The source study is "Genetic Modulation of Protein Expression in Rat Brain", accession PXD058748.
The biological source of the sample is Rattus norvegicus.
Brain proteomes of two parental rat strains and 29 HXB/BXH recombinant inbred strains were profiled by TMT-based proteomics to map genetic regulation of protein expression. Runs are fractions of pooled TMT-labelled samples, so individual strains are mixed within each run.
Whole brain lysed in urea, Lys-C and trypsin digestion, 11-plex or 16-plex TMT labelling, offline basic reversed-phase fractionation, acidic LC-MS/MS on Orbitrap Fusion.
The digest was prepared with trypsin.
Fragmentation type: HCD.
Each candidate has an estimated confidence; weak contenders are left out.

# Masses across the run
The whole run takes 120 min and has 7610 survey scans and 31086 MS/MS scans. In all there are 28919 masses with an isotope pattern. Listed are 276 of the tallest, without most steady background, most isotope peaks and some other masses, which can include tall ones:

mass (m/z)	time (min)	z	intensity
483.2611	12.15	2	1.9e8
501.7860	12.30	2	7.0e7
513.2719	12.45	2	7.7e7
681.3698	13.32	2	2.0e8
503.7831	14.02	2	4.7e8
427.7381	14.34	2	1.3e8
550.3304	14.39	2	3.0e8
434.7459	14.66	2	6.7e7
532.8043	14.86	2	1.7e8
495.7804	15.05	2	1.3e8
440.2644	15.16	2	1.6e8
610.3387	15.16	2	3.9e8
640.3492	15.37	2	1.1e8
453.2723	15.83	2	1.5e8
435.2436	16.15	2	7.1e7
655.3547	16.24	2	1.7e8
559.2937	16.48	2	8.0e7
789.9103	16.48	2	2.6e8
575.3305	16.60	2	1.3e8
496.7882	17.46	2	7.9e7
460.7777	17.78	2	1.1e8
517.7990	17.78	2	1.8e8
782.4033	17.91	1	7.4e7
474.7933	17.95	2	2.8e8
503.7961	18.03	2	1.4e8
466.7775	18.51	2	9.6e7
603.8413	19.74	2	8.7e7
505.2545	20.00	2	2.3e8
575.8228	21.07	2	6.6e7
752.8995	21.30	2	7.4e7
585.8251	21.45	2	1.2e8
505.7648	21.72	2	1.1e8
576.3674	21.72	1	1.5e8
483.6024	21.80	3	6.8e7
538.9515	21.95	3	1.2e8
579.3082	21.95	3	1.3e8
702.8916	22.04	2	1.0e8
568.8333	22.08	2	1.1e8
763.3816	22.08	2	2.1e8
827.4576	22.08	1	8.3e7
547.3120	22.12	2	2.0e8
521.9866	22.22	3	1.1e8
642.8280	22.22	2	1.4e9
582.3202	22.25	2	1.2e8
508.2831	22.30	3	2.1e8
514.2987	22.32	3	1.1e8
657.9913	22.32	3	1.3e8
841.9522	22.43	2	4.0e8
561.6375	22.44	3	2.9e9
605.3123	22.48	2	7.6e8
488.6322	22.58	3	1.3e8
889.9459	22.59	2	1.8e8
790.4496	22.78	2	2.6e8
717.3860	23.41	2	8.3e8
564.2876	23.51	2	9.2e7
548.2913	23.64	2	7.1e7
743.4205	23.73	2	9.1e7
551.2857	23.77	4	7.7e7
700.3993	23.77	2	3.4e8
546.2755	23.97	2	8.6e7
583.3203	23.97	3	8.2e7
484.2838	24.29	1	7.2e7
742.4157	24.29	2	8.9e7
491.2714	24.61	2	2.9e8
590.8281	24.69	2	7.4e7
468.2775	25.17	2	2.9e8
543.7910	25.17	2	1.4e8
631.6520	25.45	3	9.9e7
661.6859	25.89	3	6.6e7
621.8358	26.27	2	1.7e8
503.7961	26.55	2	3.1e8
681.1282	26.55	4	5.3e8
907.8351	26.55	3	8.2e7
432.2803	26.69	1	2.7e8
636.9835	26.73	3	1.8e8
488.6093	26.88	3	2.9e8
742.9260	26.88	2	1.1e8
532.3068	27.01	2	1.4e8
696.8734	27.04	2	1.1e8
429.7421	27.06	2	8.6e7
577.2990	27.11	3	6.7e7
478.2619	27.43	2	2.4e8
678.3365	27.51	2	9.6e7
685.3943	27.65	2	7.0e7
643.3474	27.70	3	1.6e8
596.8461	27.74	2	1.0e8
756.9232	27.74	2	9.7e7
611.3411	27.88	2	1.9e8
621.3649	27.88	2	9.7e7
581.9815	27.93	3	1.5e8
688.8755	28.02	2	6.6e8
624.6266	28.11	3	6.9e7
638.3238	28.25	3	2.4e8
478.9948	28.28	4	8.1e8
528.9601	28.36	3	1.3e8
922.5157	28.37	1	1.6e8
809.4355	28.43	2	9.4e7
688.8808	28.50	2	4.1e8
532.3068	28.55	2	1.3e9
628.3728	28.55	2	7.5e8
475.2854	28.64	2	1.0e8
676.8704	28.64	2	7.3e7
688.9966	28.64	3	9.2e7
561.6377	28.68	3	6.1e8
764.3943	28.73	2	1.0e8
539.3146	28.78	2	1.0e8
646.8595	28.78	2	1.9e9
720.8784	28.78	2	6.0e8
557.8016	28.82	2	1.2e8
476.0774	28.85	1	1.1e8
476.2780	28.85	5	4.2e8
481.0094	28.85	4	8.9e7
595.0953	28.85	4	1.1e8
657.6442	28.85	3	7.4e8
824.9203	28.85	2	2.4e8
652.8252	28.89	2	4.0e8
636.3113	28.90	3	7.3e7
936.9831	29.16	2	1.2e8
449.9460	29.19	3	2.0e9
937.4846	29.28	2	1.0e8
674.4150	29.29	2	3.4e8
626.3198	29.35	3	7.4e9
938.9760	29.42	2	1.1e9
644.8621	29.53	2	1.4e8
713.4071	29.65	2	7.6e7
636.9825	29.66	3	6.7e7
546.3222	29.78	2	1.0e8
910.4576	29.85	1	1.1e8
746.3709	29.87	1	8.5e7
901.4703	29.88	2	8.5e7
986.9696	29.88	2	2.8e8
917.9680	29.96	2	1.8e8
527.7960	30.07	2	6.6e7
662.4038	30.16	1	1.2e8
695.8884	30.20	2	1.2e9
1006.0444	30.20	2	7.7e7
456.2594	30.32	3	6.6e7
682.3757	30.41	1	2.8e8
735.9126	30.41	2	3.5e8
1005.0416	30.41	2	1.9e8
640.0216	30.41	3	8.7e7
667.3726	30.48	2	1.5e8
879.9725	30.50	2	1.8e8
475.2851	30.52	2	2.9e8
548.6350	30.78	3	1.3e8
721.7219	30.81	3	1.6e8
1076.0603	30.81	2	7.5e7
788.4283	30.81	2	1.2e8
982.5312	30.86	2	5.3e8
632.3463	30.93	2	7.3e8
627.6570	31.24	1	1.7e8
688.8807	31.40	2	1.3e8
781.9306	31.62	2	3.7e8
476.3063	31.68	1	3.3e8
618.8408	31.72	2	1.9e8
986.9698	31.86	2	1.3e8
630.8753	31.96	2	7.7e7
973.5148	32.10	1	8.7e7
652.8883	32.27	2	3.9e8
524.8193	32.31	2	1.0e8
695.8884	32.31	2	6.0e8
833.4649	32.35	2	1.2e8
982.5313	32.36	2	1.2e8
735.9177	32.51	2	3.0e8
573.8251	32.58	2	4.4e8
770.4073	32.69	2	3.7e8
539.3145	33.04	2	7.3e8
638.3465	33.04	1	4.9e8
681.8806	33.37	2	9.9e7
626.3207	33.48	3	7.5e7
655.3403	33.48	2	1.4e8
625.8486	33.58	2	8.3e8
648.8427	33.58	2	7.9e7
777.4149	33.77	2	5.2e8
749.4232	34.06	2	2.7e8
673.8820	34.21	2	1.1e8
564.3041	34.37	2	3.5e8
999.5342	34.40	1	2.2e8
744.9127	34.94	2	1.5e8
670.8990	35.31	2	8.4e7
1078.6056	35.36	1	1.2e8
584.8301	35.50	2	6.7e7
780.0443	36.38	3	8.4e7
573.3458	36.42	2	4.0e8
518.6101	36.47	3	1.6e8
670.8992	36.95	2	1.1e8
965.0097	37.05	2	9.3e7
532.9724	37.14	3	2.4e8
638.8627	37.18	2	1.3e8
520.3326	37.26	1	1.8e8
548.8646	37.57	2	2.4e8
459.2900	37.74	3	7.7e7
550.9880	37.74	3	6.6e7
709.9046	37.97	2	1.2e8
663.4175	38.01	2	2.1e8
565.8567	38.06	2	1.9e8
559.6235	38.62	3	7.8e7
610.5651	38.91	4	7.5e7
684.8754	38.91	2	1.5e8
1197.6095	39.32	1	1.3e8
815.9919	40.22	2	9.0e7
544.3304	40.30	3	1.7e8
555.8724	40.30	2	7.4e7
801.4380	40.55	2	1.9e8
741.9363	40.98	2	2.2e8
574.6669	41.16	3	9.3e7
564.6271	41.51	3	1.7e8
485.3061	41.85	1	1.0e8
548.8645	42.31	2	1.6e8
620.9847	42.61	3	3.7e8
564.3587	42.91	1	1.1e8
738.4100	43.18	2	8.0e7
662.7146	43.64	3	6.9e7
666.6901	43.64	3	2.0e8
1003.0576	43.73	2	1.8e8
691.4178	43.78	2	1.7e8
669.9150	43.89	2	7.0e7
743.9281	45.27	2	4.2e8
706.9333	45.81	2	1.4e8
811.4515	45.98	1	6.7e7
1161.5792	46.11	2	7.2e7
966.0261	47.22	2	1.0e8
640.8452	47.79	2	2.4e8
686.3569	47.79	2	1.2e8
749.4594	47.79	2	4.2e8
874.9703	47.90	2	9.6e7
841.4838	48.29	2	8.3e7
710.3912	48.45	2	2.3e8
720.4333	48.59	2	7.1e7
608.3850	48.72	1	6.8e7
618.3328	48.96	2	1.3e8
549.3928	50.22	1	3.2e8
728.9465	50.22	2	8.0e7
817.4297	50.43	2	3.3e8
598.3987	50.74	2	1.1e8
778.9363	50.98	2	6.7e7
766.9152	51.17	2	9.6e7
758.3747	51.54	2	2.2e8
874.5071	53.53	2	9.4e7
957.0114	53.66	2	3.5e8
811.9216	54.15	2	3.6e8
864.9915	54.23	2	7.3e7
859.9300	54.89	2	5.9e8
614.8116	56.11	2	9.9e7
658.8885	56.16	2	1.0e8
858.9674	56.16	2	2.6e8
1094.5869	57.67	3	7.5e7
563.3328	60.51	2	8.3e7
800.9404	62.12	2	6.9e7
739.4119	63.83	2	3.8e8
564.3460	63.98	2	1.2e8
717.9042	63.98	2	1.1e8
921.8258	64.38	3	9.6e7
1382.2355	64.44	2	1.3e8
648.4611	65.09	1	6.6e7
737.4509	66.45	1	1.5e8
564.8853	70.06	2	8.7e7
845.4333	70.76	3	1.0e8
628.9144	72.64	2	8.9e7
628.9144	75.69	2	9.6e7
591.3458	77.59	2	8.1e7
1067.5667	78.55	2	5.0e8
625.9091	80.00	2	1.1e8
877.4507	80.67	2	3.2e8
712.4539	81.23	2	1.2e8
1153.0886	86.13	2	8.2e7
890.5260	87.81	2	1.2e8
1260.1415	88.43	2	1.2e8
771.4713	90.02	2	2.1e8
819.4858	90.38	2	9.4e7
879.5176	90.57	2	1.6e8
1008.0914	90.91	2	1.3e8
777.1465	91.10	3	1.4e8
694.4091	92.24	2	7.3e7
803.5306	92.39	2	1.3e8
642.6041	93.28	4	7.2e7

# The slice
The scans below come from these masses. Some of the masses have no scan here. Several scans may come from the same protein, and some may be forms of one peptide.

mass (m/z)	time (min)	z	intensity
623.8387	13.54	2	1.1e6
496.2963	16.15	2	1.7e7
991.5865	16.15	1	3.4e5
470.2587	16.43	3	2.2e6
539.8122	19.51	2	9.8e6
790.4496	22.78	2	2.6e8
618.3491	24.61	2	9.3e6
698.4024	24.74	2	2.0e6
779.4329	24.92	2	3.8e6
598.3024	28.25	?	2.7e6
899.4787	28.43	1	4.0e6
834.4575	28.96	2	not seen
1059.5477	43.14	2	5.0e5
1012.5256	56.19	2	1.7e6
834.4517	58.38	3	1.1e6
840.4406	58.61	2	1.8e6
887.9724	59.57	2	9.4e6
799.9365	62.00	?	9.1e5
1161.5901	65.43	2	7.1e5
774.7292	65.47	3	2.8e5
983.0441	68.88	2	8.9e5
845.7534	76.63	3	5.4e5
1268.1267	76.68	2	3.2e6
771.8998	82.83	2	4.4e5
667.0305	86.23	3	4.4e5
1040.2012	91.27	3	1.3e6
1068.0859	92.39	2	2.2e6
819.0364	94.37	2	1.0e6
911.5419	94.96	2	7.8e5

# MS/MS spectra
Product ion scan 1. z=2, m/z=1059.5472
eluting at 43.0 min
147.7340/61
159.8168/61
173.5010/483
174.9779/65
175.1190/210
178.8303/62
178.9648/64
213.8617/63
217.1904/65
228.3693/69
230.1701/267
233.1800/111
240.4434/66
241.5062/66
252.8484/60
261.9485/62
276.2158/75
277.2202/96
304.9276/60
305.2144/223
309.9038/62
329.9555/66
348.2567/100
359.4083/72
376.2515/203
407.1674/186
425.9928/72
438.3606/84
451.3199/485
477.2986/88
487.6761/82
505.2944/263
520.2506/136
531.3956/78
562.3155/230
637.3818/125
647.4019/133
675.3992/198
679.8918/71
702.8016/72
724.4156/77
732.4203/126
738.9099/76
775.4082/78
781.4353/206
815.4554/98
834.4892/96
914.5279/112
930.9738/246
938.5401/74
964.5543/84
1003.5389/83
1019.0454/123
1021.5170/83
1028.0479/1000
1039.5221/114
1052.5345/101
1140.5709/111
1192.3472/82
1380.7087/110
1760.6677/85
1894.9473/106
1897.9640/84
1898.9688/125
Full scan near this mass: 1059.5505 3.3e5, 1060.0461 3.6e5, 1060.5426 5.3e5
Ions assigned: 451.3199 [y(1)]; 637.3818 [y(3)]; 724.4156 [y(4)]; 781.4353 [y(5)]; 1039.5221 [y(7)]; 1140.5709 [y(8)]; 376.2515 [b(1)]; 505.2944 [b(2)]; 562.3155 [b(3)]; 675.3992 [b(4)]; 732.4203 [b(5)]; 1021.5170 [y(7)-H2O]; 815.4554 [b(6)-CH4SO]; 914.5279 [b(7)-CH4SO]; 348.2567 [a(1)]; 477.2986 [a(2)]; 647.4019 [a(4)]; 305.2144 [cleaved tag]
Peptide matches:
1. [TMTpro]-AEGLGM[Oxidation]VTEEGSGEK[TMTpro] (confidence 0.99)

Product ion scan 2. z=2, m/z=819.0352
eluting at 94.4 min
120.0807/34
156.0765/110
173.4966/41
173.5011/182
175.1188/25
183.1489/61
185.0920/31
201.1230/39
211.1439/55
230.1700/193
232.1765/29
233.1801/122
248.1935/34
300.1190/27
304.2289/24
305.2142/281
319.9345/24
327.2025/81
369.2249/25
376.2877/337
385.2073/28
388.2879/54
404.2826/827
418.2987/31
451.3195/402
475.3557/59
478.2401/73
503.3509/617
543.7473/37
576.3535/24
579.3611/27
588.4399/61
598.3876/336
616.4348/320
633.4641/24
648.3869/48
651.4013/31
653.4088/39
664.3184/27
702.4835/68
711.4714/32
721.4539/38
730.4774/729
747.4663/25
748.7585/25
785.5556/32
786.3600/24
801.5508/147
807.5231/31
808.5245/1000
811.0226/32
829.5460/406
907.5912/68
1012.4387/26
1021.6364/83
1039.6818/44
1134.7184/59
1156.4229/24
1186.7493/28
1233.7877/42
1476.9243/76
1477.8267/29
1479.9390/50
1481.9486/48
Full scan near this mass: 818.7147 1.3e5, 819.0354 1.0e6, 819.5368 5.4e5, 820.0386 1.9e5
Ions assigned: 451.3195 [y(1)]; 598.3876 [y(2)]; 711.4714 [y(3)]; 808.5245 [y(4)]; 907.5912 [y(5)]; 1021.6364 [y(6)]; 1134.7184 [y(7)]; 1233.7877 [y(8)]; 404.2826 [b(1)]; 503.3509 [b(2)]; 616.4348 [b(3)]; 730.4774 [b(4)]; 829.5460 [b(5)]; 1039.6818 [b(7)]; 1186.7493 [b(8)]; 376.2877 [a(1)]; 475.3557 [a(2)]; 588.4399 [a(3)]; 702.4835 [a(4)]; 801.5508 [a(5)]; 183.1489 [int(PI-CO)]; 211.1439 [int(PI)]; 327.2025 [int(VIN)]; 120.0807 [F immonium]; 305.2142 [cleaved tag]
Peptide matches:
1. [TMTpro]-VVINVPIFK[TMTpro] (confidence 0.99)

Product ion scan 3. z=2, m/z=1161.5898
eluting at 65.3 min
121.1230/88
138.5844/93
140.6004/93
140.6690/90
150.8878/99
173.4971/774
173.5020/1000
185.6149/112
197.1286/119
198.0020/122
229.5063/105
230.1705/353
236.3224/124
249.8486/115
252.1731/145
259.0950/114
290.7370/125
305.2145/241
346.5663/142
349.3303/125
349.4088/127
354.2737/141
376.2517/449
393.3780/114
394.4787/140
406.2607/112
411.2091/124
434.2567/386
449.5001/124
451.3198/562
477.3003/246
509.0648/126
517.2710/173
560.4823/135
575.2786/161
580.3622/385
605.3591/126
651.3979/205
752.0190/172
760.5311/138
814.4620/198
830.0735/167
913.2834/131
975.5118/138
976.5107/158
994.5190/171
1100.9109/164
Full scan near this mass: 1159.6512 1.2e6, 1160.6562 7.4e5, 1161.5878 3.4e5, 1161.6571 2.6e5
Ions assigned: 451.3198 [y(1)]; 580.3622 [y(2)]; 651.3979 [y(3)]; 814.4620 [y(4)]; 376.2517 [b(1)]; 477.3003 [b(2)]; 605.3591 [b(3)]; 975.5118 [b(7)-H2O]; 305.2145 [cleaved tag]; 976.5107 [b(7)-H2O M+1]
Peptide matches:
1. [TMTpro]-ATQTESAWAEEYAEK[TMTpro] (confidence 0.99)

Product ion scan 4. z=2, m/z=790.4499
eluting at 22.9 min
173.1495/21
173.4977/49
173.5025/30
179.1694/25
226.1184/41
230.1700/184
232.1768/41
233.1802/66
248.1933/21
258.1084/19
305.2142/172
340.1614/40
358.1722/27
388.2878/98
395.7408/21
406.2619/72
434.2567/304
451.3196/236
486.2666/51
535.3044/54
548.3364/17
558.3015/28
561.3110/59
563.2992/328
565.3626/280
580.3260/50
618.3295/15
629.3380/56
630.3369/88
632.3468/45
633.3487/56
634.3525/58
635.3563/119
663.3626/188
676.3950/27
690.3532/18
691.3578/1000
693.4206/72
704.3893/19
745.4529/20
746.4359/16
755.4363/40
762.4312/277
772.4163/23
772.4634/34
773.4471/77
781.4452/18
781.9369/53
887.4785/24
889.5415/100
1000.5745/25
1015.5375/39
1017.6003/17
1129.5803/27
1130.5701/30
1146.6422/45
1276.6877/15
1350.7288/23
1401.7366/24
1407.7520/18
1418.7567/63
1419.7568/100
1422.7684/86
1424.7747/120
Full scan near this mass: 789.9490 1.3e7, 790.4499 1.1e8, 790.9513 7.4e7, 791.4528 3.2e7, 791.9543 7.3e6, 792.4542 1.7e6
Ions assigned: 451.3196 [y(1)]; 565.3626 [y(2)]; 693.4206 [y(3)]; 395.7408 [y(4) 2+]; 889.5415 [y(5)]; 1017.6003 [y(6)]; 1146.6422 [y(7)]; 434.2567 [b(1)]; 563.2992 [b(2)]; 691.3578 [b(3)]; 887.4785 [b(5)]; 1015.5375 [b(6)]; 1129.5803 [b(7)]; 548.3364 [y(2)-NH3]; 676.3950 [y(3)-NH3]; 772.4634 [y(4)-H2O]; 773.4471 [y(4)-NH3]; 1000.5745 [y(6)-NH3]; 772.4163 [b(4)-H2O]; 406.2619 [a(1)]; 535.3044 [a(2)]; 663.3626 [a(3)]; 781.4452 [p-H2O 2+]; 781.9369 [p-NH3 2+]; 226.1184 [int(PQ)]; 258.1084 [int(EQ)]; 340.1614 [int(PQN)]; 305.2142 [cleaved tag]
Peptide matches:
1. [TMTpro]-EEQVPQNK[TMTpro] (confidence 0.99)

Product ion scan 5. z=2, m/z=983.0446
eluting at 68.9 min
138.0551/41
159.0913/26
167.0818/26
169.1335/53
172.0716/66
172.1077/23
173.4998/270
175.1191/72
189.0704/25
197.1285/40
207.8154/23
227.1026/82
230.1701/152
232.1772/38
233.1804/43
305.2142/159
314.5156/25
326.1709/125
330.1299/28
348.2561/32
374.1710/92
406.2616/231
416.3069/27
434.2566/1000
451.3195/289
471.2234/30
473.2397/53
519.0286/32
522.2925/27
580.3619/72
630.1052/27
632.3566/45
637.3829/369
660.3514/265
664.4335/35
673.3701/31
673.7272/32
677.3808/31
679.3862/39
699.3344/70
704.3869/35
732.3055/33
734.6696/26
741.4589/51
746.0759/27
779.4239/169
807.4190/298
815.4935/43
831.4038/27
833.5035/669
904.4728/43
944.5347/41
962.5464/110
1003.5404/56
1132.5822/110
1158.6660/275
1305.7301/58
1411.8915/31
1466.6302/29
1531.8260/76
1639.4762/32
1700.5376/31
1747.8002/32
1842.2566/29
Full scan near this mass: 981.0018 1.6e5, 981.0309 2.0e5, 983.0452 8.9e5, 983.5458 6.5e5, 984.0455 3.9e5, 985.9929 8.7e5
Ions assigned: 451.3195 [y(1)]; 580.3619 [y(2)]; 637.3829 [y(3)]; 833.5035 [y(5)]; 962.5464 [y(6)]; 1158.6660 [y(8)]; 1305.7301 [y(9)]; 1531.8260 [y(11)]; 434.2566 [b(1)]; 660.3514 [b(3)]; 807.4190 [b(4)]; 904.4728 [b(5)]; 1003.5404 [b(6)]; 1132.5822 [b(7)]; 815.4935 [y(5)-H2O]; 944.5347 [y(6)-H2O]; 406.2616 [a(1)]; 632.3566 [a(3)]; 779.4239 [a(4)]; 169.1335 [int(PV-CO)]; 197.1285 [int(PV)]; 227.1026 [int(PE)]; 326.1709 [int(PVE)]; 374.1710 [int(PEF)]; 471.2234 [int(PEFP)]; 473.2397 [int(EFPV)]; 522.2925 [int(PVEPV)]; 699.3344 [int(PEFPVE)]; 305.2142 [cleaved tag]
Peptide matches:
1. [TMTpro]-EPEFPVEPVGEK[TMTpro] (confidence 0.99)

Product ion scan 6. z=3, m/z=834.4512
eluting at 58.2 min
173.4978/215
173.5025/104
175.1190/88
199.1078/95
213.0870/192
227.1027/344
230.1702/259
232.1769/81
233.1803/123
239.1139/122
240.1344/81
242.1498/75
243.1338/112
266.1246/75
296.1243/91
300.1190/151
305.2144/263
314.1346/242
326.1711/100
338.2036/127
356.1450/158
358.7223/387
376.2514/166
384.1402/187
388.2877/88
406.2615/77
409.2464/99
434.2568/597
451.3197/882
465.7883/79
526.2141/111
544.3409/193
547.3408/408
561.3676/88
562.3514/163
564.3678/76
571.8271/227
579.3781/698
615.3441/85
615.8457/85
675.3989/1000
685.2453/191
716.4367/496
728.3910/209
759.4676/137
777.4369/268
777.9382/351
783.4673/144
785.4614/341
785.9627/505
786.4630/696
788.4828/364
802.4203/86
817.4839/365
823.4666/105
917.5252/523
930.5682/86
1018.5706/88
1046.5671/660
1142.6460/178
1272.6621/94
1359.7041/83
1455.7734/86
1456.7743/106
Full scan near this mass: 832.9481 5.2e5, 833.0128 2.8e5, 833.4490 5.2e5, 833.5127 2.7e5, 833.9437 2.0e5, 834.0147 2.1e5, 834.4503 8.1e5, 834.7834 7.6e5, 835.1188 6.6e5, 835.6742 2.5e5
Ions assigned: 451.3197 [y(1)]; 579.3781 [y(2)]; 716.4367 [y(3)]; 358.7223 [y(3) 2+]; 817.4839 [y(4)]; 409.2464 [y(4) 2+]; 930.5682 [y(5)]; 465.7883 [y(5) 2+]; 1142.6460 [y(7)]; 571.8271 [y(7) 2+]; 615.3441 [y(8) 2+]; 1455.7734 [y(10)]; 728.3910 [y(10) 2+]; 434.2568 [b(1)]; 547.3408 [b(2)]; 675.3989 [b(3)]; 788.4828 [b(4)]; 917.5252 [b(5)]; 1046.5671 [b(6)]; 1272.6621 [b(8)]; 1359.7041 [b(9)]; 561.3676 [y(2)-H2O]; 562.3514 [y(2)-NH3]; 406.2615 [a(1)]; 1018.5706 [a(6)]; 199.1078 [int(EP-CO)]; 213.0870 [int(PD)]; 227.1027 [int(EP)]; 239.1139 [int(TH)]; 242.1498 [int(LQ)]; 243.1338 [int(LE)]; 266.1246 [int(HQ)]; 296.1243 [int(PES-H2O)]; 300.1190 [int(SPD)]; 314.1346 [int(PES)]; 326.1711 [int(PDI)]; 356.1450 [int(EEP)]; 526.2141 [int(PESPD)]; 305.2144 [cleaved tag]; 615.8457 [y(8) 2+ M+1]; 1456.7743 [y(10) M+1]
Peptide matches:
1. [TMTpro]-ELQLEEPESPDITHQK[TMTpro] (confidence 0.99)

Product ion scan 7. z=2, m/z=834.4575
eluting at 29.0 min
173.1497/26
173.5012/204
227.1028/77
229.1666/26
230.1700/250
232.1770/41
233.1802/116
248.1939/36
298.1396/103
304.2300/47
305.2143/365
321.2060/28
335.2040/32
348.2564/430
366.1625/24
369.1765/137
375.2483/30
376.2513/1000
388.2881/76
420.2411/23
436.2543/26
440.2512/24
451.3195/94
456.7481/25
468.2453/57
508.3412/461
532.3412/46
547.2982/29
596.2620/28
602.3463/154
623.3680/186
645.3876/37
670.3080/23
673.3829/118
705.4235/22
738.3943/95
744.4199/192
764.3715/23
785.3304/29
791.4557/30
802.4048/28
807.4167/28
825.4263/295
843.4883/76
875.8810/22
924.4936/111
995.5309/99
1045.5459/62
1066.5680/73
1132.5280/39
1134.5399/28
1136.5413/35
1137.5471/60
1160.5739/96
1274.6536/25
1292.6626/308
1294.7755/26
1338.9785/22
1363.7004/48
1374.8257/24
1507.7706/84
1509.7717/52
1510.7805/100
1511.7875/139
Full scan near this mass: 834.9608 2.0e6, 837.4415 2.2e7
Ions assigned: 451.3195 [y(1)]; 508.3412 [y(2)]; 623.3680 [y(3)]; 738.3943 [y(4)]; 825.4263 [y(5)]; 924.4936 [y(6)]; 995.5309 [y(7)]; 1066.5680 [y(8)]; 1292.6626 [y(10)]; 376.2513 [b(1)]; 602.3463 [b(3)]; 673.3829 [b(4)]; 744.4199 [b(5)]; 843.4883 [b(6)]; 1045.5459 [b(8)]; 1160.5739 [b(9)]; 807.4167 [y(5)-H2O]; 1274.6536 [y(10)-H2O]; 348.2564 [a(1)]; 645.3876 [a(4)]; 227.1028 [int(PE)]; 298.1396 [int(PEA)]; 369.1765 [int(PEAA)]; 468.2453 [int(PEAAV)]; 305.2143 [cleaved tag]
Peptide matches:
1. [TMTpro]-APEAAVSDDGK[TMTpro] (confidence 0.99)

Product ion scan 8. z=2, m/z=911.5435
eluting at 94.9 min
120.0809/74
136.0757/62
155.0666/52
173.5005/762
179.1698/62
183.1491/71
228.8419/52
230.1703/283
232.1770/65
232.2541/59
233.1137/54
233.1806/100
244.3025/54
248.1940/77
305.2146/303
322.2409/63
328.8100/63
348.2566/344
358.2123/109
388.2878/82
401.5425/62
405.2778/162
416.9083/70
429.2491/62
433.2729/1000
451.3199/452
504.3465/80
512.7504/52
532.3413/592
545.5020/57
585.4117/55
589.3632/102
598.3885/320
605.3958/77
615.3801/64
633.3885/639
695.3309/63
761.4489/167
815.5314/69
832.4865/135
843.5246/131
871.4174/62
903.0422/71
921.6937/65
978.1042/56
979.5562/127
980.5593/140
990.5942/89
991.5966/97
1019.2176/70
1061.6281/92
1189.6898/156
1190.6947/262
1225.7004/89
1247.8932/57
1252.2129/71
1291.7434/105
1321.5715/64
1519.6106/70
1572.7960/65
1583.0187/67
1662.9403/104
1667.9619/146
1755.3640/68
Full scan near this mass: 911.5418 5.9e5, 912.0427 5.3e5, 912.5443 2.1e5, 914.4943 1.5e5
Ions assigned: 451.3199 [y(1)]; 598.3885 [y(2)]; 761.4489 [y(3)]; 832.4865 [y(4)]; 979.5562 [y(5)]; 1189.6898 [y(7)]; 433.2729 [b(1)]; 532.3413 [b(2)]; 633.3885 [b(3)]; 843.5246 [b(5)]; 990.5942 [b(6)]; 1061.6281 [b(7)]; 615.3801 [b(3)-H2O]; 405.2778 [a(1)]; 504.3465 [a(2)]; 605.3958 [a(3)]; 815.5314 [a(5)]; 358.2123 [int(PLF)]; 429.2491 [int(PLFA)]; 120.0809 [F immonium]; 136.0757 [Y immonium]; 305.2146 [cleaved tag]; 980.5593 [y(5) M+1]; 991.5966 [b(6) M+1]
Peptide matches:
1. [TMTpro]-QVTPLFAYFK[TMTpro] (confidence 0.99)

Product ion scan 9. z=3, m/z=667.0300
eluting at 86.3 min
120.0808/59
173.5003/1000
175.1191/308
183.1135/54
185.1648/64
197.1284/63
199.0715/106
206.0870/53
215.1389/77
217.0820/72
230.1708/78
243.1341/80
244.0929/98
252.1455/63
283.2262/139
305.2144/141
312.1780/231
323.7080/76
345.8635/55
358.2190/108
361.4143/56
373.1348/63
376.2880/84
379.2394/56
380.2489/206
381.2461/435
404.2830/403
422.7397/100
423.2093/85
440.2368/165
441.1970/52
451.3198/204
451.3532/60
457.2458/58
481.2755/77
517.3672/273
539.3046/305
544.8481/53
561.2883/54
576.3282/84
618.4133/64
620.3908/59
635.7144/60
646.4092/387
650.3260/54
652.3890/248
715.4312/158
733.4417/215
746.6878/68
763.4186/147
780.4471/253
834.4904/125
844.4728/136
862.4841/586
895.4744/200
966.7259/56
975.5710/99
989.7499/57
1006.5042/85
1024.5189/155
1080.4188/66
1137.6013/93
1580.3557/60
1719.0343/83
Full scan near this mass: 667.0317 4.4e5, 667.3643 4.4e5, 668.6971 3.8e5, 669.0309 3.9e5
Ions assigned: 175.1191 [y(1)]; 312.1780 [y(2)]; 440.2368 [y(3)]; 539.3046 [y(4)]; 652.3890 [y(5)]; 780.4471 [y(6)]; 895.4744 [y(7)]; 1024.5189 [y(8)]; 1137.6013 [y(9)]; 404.2830 [b(1)]; 517.3672 [b(2)]; 646.4092 [b(3)]; 733.4417 [b(4)]; 862.4841 [b(5)]; 975.5710 [b(6)]; 423.2093 [y(3)-NH3]; 763.4186 [y(6)-NH3]; 1006.5042 [y(8)-H2O]; 715.4312 [b(4)-H2O]; 844.4728 [b(5)-H2O]; 376.2880 [a(1)]; 618.4133 [a(3)]; 834.4904 [a(5)]; 199.0715 [int(ES-H2O)]; 215.1389 [int(LE-CO)]; 217.0820 [int(ES)]; 243.1341 [int(LE)]; 244.0929 [int(DQ)]; 373.1348 [int(EDQ)]; 305.2144 [cleaved tag]
Peptide matches:
1. [TMTpro]-VLESELEDQLVQHR (confidence 0.99)

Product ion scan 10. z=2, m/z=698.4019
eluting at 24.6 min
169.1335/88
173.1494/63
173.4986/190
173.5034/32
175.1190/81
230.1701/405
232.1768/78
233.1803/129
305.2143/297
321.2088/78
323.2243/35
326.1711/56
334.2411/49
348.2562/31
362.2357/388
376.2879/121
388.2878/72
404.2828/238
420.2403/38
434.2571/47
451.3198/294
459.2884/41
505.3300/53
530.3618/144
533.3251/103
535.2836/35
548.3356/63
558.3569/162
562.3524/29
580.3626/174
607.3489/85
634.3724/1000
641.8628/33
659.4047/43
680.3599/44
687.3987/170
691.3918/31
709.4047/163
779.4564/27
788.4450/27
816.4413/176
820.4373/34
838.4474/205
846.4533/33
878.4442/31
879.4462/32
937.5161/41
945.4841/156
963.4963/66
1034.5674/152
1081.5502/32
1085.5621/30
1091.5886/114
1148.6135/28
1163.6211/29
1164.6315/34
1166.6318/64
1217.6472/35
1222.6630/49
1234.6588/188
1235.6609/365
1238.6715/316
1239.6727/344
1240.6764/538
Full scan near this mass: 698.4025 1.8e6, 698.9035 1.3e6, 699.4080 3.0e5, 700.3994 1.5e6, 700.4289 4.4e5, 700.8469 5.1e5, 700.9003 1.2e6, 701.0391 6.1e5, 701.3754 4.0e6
Ions assigned: 451.3198 [y(1)]; 580.3626 [y(2)]; 709.4047 [y(3)]; 838.4474 [y(4)]; 937.5161 [y(5)]; 1034.5674 [y(6)]; 362.2357 [b(1)]; 459.2884 [b(2)]; 558.3569 [b(3)]; 687.3987 [b(4)]; 816.4413 [b(5)]; 945.4841 [b(6)]; 562.3524 [y(2)-H2O]; 691.3918 [y(3)-H2O]; 820.4373 [y(4)-H2O]; 334.2411 [a(1)]; 530.3618 [a(3)]; 659.4047 [a(4)]; 788.4450 [a(5)]; 326.1711 [int(PVE)]; 305.2143 [cleaved tag]
Peptide matches:
1. [TMTpro]-GPVEEEK[TMTpro] (confidence 0.99)

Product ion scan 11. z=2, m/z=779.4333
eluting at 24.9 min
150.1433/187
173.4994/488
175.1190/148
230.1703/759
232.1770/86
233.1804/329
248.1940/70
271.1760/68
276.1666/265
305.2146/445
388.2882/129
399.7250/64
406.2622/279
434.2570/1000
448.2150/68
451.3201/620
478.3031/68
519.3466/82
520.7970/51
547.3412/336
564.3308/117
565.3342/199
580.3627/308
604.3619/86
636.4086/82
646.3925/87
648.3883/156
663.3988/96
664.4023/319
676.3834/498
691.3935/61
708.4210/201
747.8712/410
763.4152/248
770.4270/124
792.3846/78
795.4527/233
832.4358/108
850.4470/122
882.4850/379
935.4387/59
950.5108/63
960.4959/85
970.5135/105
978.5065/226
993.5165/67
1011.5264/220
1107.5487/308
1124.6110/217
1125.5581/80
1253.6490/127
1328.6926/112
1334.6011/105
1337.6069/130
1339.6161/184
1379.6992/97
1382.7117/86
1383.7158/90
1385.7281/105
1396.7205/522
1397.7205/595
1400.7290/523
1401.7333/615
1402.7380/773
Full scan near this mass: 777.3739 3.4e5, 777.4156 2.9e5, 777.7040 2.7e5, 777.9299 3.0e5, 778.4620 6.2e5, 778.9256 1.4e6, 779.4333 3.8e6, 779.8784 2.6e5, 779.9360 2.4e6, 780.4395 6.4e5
Ions assigned: 451.3201 [y(1)]; 580.3627 [y(2)]; 708.4210 [y(3)]; 795.4527 [y(4)]; 882.4850 [y(5)]; 1011.5264 [y(6)]; 1124.6110 [y(7)]; 434.2570 [b(1)]; 547.3412 [b(2)]; 676.3834 [b(3)]; 763.4152 [b(4)]; 850.4470 [b(5)]; 978.5065 [b(6)]; 1107.5487 [b(7)]; 691.3935 [y(3)-NH3]; 993.5165 [y(6)-H2O]; 832.4358 [b(5)-H2O]; 960.4959 [b(6)-H2O]; 406.2622 [a(1)]; 519.3466 [a(2)]; 648.3883 [a(3)]; 950.5108 [a(6)]; 770.4270 [p-H2O 2+]; 305.2146 [cleaved tag]
Peptide matches:
1. [TMTpro]-ELESSQEK[TMTpro] (confidence 0.99)

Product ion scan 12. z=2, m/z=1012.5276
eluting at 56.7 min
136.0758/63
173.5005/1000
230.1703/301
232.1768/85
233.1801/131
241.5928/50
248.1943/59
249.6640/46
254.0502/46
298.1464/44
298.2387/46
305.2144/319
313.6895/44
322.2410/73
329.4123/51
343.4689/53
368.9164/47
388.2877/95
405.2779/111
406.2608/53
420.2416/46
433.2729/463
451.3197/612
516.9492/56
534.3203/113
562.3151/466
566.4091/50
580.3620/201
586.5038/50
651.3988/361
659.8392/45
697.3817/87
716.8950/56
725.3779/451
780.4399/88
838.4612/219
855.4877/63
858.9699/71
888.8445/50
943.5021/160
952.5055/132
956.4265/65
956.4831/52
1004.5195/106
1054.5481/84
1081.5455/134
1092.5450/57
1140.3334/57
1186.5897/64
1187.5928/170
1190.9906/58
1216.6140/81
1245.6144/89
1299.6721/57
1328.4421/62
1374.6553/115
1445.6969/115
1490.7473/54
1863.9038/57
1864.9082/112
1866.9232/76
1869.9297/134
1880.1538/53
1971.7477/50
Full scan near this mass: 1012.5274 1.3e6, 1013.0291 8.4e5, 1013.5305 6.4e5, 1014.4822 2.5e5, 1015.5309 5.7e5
Ions assigned: 451.3197 [y(1)]; 580.3620 [y(2)]; 651.3988 [y(3)]; 780.4399 [y(4)]; 943.5021 [y(5)]; 1186.5897 [y(7)]; 1299.6721 [y(8)]; 433.2729 [b(1)]; 562.3151 [b(2)]; 725.3779 [b(3)]; 838.4612 [b(4)]; 952.5055 [b(5)]; 1081.5455 [b(6)]; 405.2779 [a(1)]; 534.3203 [a(2)]; 697.3817 [a(3)]; 136.0758 [Y immonium]; 305.2144 [cleaved tag]
Peptide matches:
1. [TMTpro]-QEYLNEYEAEK[TMTpro] (confidence 0.99)

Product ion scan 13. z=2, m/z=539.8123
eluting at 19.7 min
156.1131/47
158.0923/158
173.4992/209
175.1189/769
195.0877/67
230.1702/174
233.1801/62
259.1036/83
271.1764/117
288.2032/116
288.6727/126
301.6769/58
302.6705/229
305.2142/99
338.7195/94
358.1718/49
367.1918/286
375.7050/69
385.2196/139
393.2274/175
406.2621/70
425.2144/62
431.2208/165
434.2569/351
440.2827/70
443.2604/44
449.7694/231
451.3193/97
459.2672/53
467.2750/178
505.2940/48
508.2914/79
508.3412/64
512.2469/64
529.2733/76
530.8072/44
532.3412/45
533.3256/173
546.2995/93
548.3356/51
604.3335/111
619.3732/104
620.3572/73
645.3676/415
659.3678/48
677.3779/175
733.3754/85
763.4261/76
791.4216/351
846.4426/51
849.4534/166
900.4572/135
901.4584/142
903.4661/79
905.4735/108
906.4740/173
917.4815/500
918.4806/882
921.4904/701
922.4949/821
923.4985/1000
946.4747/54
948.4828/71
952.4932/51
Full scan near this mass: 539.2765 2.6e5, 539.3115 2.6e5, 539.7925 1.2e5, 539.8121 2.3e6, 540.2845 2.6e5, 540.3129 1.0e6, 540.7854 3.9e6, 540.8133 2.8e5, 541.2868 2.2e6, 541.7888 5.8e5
Ions assigned: 175.1189 [y(1)]; 288.2032 [y(2)]; 459.2672 [y(4)]; 546.2995 [y(5)]; 645.3676 [y(6)]; 434.2569 [b(1)]; 533.3256 [b(2)]; 620.3572 [b(3)]; 677.3779 [b(4)]; 791.4216 [b(5)]; 158.0923 [y(1)-NH3]; 271.1764 [y(2)-NH3]; 385.2196 [y(3)-NH3]; 529.2733 [y(5)-NH3]; 659.3678 [b(4)-H2O]; 406.2621 [a(1)]; 763.4261 [a(5)]; 530.8072 [p-H2O 2+]; 259.1036 [int(SGN)]; 358.1718 [int(VSGN)]; 305.2142 [cleaved tag]
Peptide matches:
1. [TMTpro]-EVSGNLR (confidence 0.99)

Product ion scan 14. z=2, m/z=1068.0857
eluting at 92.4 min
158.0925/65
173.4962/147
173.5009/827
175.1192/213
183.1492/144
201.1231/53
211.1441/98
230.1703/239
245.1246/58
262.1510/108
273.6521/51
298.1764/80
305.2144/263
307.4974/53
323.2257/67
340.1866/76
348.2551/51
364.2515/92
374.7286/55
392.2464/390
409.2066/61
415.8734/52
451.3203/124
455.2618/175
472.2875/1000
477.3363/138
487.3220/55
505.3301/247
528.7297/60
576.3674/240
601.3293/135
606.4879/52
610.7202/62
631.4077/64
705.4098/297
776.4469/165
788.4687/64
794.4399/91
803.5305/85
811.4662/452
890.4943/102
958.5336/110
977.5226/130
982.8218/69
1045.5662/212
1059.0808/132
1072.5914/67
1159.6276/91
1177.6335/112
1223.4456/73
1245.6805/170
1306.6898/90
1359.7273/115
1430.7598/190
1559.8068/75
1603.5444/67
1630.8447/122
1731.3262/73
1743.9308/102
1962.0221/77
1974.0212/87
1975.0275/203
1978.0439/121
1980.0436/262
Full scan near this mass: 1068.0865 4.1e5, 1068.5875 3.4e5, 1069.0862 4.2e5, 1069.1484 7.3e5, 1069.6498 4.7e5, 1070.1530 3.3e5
Ions assigned: 175.1192 [y(1)]; 262.1510 [y(2)]; 472.2875 [y(4)]; 601.3293 [y(5)]; 811.4662 [y(7)]; 958.5336 [y(8)]; 1045.5662 [y(9)]; 1245.6805 [y(11)]; 1359.7273 [y(12)]; 1430.7598 [y(13)]; 1559.8068 [y(14)]; 1630.8447 [y(15)]; 1743.9308 [y(16)]; 392.2464 [b(1)]; 505.3301 [b(2)]; 576.3674 [b(3)]; 705.4098 [b(4)]; 776.4469 [b(5)]; 890.4943 [b(6)]; 977.5226 [b(7)]; 1177.6335 [b(9)]; 158.0925 [y(1)-NH3]; 245.1246 [y(2)-NH3]; 455.2618 [y(4)-NH3]; 794.4399 [y(7)-NH3]; 487.3220 [b(2)-H2O]; 1072.5914 [b(8)-H2O]; 1159.6276 [b(9)-H2O]; 1306.6898 [b(10)-H2O]; 364.2515 [a(1)]; 477.3363 [a(2)]; 1059.0808 [p-H2O 2+]; 183.1492 [int(PL-CO)]; 201.1231 [int(SL)]; 211.1441 [int(PL)]; 298.1764 [int(PLS)]; 340.1866 [int(PLE)]; 305.2144 [cleaved tag]
Peptide matches:
1. [TMTpro]-SLAEANSLSFPLEPLSR (confidence 0.99)

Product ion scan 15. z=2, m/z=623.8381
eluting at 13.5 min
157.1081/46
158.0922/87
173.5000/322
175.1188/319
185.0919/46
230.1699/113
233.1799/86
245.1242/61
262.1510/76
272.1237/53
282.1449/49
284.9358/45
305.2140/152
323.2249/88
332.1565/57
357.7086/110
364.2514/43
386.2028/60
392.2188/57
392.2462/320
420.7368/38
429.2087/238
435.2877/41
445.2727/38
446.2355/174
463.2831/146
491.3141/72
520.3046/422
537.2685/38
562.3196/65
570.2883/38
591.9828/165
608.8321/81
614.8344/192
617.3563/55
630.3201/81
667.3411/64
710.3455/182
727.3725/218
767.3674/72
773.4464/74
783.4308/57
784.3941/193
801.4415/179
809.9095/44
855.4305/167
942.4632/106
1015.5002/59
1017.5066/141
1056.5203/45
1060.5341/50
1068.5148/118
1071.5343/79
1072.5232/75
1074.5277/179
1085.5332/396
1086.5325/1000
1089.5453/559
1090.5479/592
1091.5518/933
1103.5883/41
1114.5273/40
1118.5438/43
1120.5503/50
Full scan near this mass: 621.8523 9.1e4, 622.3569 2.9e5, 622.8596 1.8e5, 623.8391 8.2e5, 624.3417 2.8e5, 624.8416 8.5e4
Ions assigned: 175.1188 [y(1)]; 262.1510 [y(2)]; 446.2355 [y(4)]; 630.3201 [y(6)]; 727.3725 [y(7)]; 784.3941 [y(8)]; 855.4305 [y(9)]; 392.2462 [b(1)]; 463.2831 [b(2)]; 520.3046 [b(3)]; 617.3563 [b(4)]; 801.4415 [b(6)]; 157.1081 [y(1)-H2O]; 158.0922 [y(1)-NH3]; 245.1242 [y(2)-NH3]; 332.1565 [y(3)-NH3]; 429.2087 [y(4)-NH3]; 710.3455 [y(7)-NH3]; 767.3674 [y(8)-NH3]; 445.2727 [b(2)-H2O]; 783.4308 [b(6)-H2O]; 364.2514 [a(1)]; 435.2877 [a(2)]; 773.4464 [a(6)]; 614.8344 [p-H2O 2+]; 272.1237 [int(SPS)]; 282.1449 [int(PPS)]; 305.2140 [cleaved tag]
Peptide matches:
1. [TMTpro]-SAGPPSPSSR (confidence 0.99)

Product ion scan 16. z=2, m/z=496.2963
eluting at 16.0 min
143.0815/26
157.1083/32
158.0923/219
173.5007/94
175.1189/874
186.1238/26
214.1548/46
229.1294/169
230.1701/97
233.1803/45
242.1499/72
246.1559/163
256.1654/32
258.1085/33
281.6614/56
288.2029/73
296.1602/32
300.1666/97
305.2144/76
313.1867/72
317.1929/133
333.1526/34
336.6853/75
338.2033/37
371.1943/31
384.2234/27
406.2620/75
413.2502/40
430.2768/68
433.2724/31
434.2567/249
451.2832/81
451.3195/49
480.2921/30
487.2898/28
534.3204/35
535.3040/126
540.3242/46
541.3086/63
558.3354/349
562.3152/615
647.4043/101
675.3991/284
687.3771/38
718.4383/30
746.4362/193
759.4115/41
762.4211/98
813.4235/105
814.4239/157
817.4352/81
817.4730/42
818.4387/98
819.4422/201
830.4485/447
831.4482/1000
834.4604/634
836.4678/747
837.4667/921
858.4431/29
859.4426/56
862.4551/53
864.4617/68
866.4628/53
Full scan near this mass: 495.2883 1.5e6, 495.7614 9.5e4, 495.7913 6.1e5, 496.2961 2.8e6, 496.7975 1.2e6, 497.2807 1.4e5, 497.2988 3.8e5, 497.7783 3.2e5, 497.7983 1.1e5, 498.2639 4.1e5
Ions assigned: 175.1189 [y(1)]; 246.1559 [y(2)]; 317.1929 [y(3)]; 430.2768 [y(4)]; 558.3354 [y(6)]; 434.2567 [b(1)]; 562.3152 [b(3)]; 675.3991 [b(4)]; 746.4362 [b(5)]; 817.4730 [b(6)]; 157.1083 [y(1)-H2O]; 158.0923 [y(1)-NH3]; 229.1294 [y(2)-NH3]; 300.1666 [y(3)-NH3]; 413.2502 [y(4)-NH3]; 541.3086 [y(6)-NH3]; 406.2620 [a(1)]; 534.3204 [a(3)]; 647.4043 [a(4)]; 718.4383 [a(5)]; 242.1499 [int(AGL)]; 256.1654 [int(LAA)]; 313.1867 [int(AGLA)]; 305.2144 [cleaved tag]
Peptide matches:
1. [TMTpro]-EAGLAAR (confidence 0.95)

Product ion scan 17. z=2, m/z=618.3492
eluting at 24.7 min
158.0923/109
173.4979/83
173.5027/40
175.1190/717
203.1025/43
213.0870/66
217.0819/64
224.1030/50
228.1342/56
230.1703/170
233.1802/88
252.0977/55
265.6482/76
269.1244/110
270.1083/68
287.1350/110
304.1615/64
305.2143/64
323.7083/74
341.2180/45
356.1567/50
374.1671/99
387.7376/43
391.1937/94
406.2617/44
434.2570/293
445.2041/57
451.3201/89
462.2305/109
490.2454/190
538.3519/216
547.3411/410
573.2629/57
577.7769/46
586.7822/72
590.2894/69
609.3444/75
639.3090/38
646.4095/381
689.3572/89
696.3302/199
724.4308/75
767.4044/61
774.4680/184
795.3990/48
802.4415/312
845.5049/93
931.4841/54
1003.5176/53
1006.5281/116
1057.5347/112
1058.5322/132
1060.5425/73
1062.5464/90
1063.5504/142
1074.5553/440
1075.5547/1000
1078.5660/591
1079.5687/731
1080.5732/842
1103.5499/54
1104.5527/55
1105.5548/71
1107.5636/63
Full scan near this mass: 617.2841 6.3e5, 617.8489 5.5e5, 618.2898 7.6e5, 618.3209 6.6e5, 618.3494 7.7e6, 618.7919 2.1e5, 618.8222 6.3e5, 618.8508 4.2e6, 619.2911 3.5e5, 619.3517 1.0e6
Ions assigned: 175.1190 [y(1)]; 304.1615 [y(2)]; 391.1937 [y(3)]; 462.2305 [y(4)]; 590.2894 [y(5)]; 689.3572 [y(6)]; 802.4415 [y(7)]; 434.2570 [b(1)]; 547.3411 [b(2)]; 646.4095 [b(3)]; 774.4680 [b(4)]; 845.5049 [b(5)]; 158.0923 [y(1)-NH3]; 287.1350 [y(2)-NH3]; 374.1671 [y(3)-NH3]; 445.2041 [y(4)-NH3]; 573.2629 [y(5)-NH3]; 406.2617 [a(1)]; 609.3444 [p-H2O 2+]; 341.2180 [int(LVQ)]; 305.2143 [cleaved tag]
Peptide matches:
1. [TMTpro]-ELVQASER (confidence 0.99)

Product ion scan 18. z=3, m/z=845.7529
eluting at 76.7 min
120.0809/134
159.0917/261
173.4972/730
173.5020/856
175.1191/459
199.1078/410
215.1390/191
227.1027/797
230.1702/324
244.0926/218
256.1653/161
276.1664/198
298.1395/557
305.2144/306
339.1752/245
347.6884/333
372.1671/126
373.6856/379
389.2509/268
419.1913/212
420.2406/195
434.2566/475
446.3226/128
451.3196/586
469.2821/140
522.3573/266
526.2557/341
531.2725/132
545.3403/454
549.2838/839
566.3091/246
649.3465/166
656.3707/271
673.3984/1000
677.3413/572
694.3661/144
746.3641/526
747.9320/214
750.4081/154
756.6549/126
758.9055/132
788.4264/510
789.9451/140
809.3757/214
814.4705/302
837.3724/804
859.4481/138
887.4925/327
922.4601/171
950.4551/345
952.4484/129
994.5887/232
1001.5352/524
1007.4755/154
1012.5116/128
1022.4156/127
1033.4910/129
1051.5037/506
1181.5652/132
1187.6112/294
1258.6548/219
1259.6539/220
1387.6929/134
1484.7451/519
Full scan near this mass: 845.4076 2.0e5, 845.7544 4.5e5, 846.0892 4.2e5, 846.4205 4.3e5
Ions assigned: 175.1191 [y(1)]; 276.1664 [y(2)]; 389.2509 [y(3)]; 545.3403 [y(5)]; 673.3984 [y(6)]; 788.4264 [y(7)]; 887.4925 [y(8)]; 1001.5352 [y(9)]; 1187.6112 [y(10)]; 1258.6548 [y(11)]; 1387.6929 [y(12)]; 1484.7451 [y(13)]; 434.2566 [b(1)]; 549.2838 [b(2)]; 677.3413 [b(3)]; 837.3724 [b(4)]; 950.4551 [b(5)]; 1051.5037 [b(6)]; 656.3707 [y(6)-NH3]; 531.2725 [b(2)-H2O]; 1033.4910 [b(6)-H2O]; 649.3465 [a(3)]; 809.3757 [a(4)]; 922.4601 [a(5)]; 199.1078 [int(TP)]; 215.1390 [int(LT)]; 227.1027 [int(PE)]; 244.0926 [int(DQ)]; 298.1395 [int(PEA)]; 372.1671 [int(AWN)]; 159.0917 [W immonium]; 305.2144 [cleaved tag]; 1259.6539 [y(11) M+1]
Peptide matches:
1. [TMTpro]-EDQC[Carbamidomethyl]LTPEAWNVDQGVITR (confidence 0.99)

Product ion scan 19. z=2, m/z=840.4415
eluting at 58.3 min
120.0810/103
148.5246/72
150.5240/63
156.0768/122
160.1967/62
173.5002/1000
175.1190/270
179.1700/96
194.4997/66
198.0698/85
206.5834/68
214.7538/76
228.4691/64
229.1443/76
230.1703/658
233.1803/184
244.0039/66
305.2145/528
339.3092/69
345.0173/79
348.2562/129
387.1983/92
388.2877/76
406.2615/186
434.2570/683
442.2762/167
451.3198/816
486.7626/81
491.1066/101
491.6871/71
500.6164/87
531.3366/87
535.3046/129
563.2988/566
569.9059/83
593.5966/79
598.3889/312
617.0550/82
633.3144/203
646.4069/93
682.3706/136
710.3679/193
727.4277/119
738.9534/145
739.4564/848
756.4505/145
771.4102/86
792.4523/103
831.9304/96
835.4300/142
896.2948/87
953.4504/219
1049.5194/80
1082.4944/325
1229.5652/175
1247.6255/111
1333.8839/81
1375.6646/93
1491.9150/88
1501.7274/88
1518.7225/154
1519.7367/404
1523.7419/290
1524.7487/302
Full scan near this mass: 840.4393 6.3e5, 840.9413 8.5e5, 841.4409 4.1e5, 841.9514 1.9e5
Ions assigned: 451.3198 [y(1)]; 598.3889 [y(2)]; 727.4277 [y(3)]; 434.2570 [b(1)]; 563.2988 [b(2)]; 710.3679 [b(3)]; 953.4504 [b(5)]; 1082.4944 [b(6)]; 1229.5652 [b(7)]; 406.2615 [a(1)]; 535.3046 [a(2)]; 682.3706 [a(3)]; 831.9304 [p-NH3 2+]; 120.0810 [F immonium]; 305.2145 [cleaved tag]
Peptide matches:
1. [TMTpro]-EEFENEFK[TMTpro] (confidence 0.95)

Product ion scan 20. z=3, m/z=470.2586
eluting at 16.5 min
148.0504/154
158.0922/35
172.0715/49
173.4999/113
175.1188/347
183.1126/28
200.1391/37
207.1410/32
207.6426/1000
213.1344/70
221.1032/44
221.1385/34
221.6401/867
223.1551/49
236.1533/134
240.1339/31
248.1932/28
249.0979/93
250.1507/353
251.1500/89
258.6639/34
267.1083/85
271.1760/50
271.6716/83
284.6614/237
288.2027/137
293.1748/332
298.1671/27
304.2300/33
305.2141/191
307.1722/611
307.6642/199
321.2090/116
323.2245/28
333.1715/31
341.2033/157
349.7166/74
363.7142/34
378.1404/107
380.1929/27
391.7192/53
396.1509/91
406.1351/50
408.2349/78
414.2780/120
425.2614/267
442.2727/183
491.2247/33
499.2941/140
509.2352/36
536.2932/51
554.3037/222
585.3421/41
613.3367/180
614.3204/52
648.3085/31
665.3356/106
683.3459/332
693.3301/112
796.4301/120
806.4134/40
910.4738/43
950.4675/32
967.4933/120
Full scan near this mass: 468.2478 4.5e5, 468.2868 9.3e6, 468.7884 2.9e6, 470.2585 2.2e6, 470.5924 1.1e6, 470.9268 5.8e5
Ions assigned: 175.1188 [y(1)]; 288.2027 [y(2)]; 425.2614 [y(3)]; 213.1344 [y(3) 2+]; 554.3037 [y(4)]; 683.3459 [y(5)]; 796.4301 [y(6)]; 910.4738 [y(7)]; 967.4933 [y(8)]; 442.2727 [b(1)]; 221.6401 [b(1) 2+]; 499.2941 [b(2)]; 250.1507 [b(2) 2+]; 613.3367 [b(3)]; 307.1722 [b(3) 2+]; 363.7142 [b(4) 2+]; 158.0922 [y(1)-NH3]; 271.1760 [y(2)-NH3]; 408.2349 [y(3)-NH3]; 536.2932 [y(4)-H2O]; 665.3356 [y(5)-H2O]; 333.1715 [y(5)-H2O 2+]; 950.4675 [y(8)-NH3]; 298.1671 [b(3)-H2O 2+]; 414.2780 [a(1)]; 585.3421 [a(3)]; 172.0715 [int(GN)]; 223.1551 [int(HL-CO)]; 249.0979 [int(EH-H2O)]; 251.1500 [int(HL)]; 267.1083 [int(EH)]; 378.1404 [int(EEH-H2O)]; 380.1929 [int(EHL)]; 396.1509 [int(EEH)]; 509.2352 [int(IEEH)]; 305.2141 [cleaved tag]
Peptide matches:
1. [TMTpro]-HGNIEEHLR (confidence 0.99)

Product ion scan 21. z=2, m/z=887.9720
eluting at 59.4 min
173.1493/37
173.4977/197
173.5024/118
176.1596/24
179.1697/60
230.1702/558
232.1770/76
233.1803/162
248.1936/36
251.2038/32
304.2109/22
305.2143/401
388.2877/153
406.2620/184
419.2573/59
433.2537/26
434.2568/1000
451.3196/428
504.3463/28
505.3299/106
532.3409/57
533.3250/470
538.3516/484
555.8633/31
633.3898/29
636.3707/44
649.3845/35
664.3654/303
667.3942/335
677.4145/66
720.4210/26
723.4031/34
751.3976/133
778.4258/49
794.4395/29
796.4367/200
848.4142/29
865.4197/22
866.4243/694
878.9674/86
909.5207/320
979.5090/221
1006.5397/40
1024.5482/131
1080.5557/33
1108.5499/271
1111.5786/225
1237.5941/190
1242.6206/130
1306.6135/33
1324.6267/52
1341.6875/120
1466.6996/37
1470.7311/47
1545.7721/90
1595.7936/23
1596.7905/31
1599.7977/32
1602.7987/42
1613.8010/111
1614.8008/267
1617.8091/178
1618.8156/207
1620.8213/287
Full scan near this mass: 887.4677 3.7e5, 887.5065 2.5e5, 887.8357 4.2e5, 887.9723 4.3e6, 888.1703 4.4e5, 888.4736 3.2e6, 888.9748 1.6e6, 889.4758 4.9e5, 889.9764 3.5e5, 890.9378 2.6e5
Ions assigned: 451.3196 [y(1)]; 538.3516 [y(2)]; 667.3942 [y(3)]; 796.4367 [y(4)]; 909.5207 [y(5)]; 1024.5482 [y(6)]; 1111.5786 [y(7)]; 1242.6206 [y(8)]; 1341.6875 [y(9)]; 434.2568 [b(1)]; 533.3250 [b(2)]; 664.3654 [b(3)]; 751.3976 [b(4)]; 866.4243 [b(5)]; 979.5090 [b(6)]; 1108.5499 [b(7)]; 1237.5941 [b(8)]; 1324.6267 [b(9)]; 649.3845 [y(3)-H2O]; 778.4258 [y(4)-H2O]; 1006.5397 [y(6)-H2O]; 848.4142 [b(5)-H2O]; 1306.6135 [b(9)-H2O]; 406.2620 [a(1)]; 505.3299 [a(2)]; 636.3707 [a(3)]; 723.4031 [a(4)]; 1080.5557 [a(7)]; 878.9674 [p-H2O 2+]; 305.2143 [cleaved tag]
Peptide matches:
1. [TMTpro]-EVMSDLEESK[TMTpro] (confidence 0.99)

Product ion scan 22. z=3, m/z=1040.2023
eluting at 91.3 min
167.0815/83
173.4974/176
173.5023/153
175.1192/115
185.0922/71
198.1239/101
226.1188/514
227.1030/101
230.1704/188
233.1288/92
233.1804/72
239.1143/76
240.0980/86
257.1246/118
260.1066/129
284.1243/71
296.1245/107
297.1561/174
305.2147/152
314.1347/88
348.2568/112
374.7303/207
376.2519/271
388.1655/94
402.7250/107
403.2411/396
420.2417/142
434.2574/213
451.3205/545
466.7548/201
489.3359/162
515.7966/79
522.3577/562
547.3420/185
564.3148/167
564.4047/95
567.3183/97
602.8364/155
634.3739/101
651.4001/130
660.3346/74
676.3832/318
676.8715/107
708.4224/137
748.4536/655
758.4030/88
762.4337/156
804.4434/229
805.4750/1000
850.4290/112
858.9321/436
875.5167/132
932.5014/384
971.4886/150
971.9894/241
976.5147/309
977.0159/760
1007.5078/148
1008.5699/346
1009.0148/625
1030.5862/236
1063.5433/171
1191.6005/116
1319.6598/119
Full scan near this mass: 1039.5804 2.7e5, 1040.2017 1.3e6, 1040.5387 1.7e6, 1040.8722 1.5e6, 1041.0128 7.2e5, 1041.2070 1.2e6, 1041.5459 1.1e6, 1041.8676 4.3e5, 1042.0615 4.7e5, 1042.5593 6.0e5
Ions assigned: 451.3205 [y(1)]; 522.3577 [y(2)]; 651.4001 [y(3)]; 708.4224 [y(4)]; 805.4750 [y(5)]; 403.2411 [y(5) 2+]; 1030.5862 [y(7)]; 515.7966 [y(7) 2+]; 434.2574 [b(1)]; 547.3420 [b(2)]; 676.3832 [b(3)]; 804.4434 [b(4)]; 932.5014 [b(5)]; 1063.5433 [b(6)]; 1191.6005 [b(7)]; 1319.6598 [b(8)]; 634.3739 [y(3)-NH3]; 284.1243 [int(PGE)]; 296.1245 [int(PSE-H2O)]; 314.1347 [int(PSE)]; 388.1655 [int(QQM)]; 305.2147 [cleaved tag]
Peptide matches:
1. [TMTpro]-ELEQQMQQILDDPSEPQPGEAK[TMTpro] (confidence 0.99)

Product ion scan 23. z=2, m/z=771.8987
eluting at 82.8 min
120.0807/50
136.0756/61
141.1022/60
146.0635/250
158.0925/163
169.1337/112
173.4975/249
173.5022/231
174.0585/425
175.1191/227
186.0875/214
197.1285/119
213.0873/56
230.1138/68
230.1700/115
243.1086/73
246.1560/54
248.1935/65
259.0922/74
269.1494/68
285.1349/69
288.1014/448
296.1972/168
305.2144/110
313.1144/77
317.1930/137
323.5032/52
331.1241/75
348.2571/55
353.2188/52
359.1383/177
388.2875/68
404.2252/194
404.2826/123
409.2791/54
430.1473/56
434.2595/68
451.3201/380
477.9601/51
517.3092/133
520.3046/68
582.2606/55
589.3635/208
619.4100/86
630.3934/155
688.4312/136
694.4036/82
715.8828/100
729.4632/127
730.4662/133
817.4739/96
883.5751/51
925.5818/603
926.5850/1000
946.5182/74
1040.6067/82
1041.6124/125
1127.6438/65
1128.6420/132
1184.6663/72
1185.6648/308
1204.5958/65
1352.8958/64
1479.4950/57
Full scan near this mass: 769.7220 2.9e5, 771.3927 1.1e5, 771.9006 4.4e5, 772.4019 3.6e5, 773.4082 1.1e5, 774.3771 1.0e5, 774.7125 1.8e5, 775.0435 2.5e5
Ions assigned: 175.1191 [y(1)]; 246.1560 [y(2)]; 317.1930 [y(3)]; 404.2252 [y(4)]; 517.3092 [y(5)]; 630.3934 [y(6)]; 729.4632 [y(7)]; 925.5818 [y(9)]; 1040.6067 [y(10)]; 1127.6438 [y(11)]; 1184.6663 [y(12)]; 174.0585 [b(1)]; 288.1014 [b(2)]; 359.1383 [b(3)]; 158.0925 [y(1)-NH3]; 146.0635 [a(1)]; 230.1138 [int(SAA)]; 243.1086 [int(NAG)]; 296.1972 [int(PVV)]; 331.1241 [int(AGSD)]; 409.2791 [int(PVVI)]
Peptide matches:
1. [Acetyl]-MNAGSDPVVIISAAR (confidence 0.99)

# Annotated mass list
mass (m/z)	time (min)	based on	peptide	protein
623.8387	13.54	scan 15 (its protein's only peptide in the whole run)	[TMTpro]-SAGPPSPSSR	Dbnl (rests on one peptide)
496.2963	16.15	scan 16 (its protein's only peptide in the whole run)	[TMTpro]-EAGLAAR	Erich1 (rests on one peptide)
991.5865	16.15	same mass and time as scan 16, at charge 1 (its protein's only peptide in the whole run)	[TMTpro]-EAGLAAR	Erich1 (rests on one peptide)
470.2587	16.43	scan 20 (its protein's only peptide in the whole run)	[TMTpro]-HGNIEEHLR	Ppfia4 (rests on one peptide)
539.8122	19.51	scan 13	[TMTpro]-EVSGNLR	Pcnt
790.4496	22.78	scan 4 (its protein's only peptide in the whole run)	[TMTpro]-EEQVPQNK[TMTpro]	Ldha (rests on one peptide)
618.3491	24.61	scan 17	[TMTpro]-ELVQASER	Cdc42bpa
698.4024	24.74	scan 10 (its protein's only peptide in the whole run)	[TMTpro]-GPVEEEK[TMTpro]	Fam131b (rests on one peptide)
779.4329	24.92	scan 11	[TMTpro]-ELESSQEK[TMTpro]	Nav1
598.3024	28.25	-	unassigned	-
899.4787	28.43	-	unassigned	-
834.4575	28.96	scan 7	[TMTpro]-APEAAVSDDGK[TMTpro]	Nav1
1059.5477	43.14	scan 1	[TMTpro]-AEGLGM[Oxidation]VTEEGSGEK[TMTpro]	Ryr2
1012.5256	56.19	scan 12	[TMTpro]-QEYLNEYEAEK[TMTpro]	Smarce1
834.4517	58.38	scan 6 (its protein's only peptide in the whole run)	[TMTpro]-ELQLEEPESPDITHQK[TMTpro]	Trak1 (rests on one peptide)
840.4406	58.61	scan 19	[TMTpro]-EEFENEFK[TMTpro]	Cdc42bpa
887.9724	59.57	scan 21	[TMTpro]-EVMSDLEESK[TMTpro]	Ampd2
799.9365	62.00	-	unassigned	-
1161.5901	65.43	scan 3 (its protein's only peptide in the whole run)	[TMTpro]-ATQTESAWAEEYAEK[TMTpro]	Fam117b (rests on one peptide)
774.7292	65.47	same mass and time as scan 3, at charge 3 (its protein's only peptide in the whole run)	[TMTpro]-ATQTESAWAEEYAEK[TMTpro]	Fam117b (rests on one peptide)
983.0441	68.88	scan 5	[TMTpro]-EPEFPVEPVGEK[TMTpro]	Rock2
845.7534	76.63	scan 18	[TMTpro]-EDQC[Carbamidomethyl]LTPEAWNVDQGVITR	a variant or close relative of Strn
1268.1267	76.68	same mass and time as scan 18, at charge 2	[TMTpro]-EDQC[Carbamidomethyl]LTPEAWNVDQGVITR	a variant or close relative of Strn
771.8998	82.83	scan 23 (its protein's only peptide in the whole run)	[Acetyl]-MNAGSDPVVIISAAR	Acat2 (rests on one peptide)
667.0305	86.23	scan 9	[TMTpro]-VLESELEDQLVQHR	Pcnt
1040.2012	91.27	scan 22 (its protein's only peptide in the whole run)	[TMTpro]-ELEQQMQQILDDPSEPQPGEAK[TMTpro]	Cpt1a (rests on one peptide)
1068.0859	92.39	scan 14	[TMTpro]-SLAEANSLSFPLEPLSR	Similar to 5730405I09Rik protein (Predicted), isoform CRA_b (A6KPN3)
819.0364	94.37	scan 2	[TMTpro]-VVINVPIFK[TMTpro]	Gclc
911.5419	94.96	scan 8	[TMTpro]-QVTPLFAYFK[TMTpro]	Anpep

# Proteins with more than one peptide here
- Scans 7 and 11: 2 peptides of Neuron navigator 1 (Nav1, D4A5I4). These scans cover residues 468-478 and 1364-1371 of its 2152 residues.
- Scans 9 and 13: 2 peptides of Pericentrin (Pcnt, A0ABK0LT86). These scans cover residues 1217-1230 and 2425-2431 of its 2921 residues.
- Scans 17 and 19: 2 peptides of Serine/threonine-protein kinase MRCK alpha (Cdc42bpa, O54874). These scans cover residues 550-557 and 755-762 of its 1732 residues.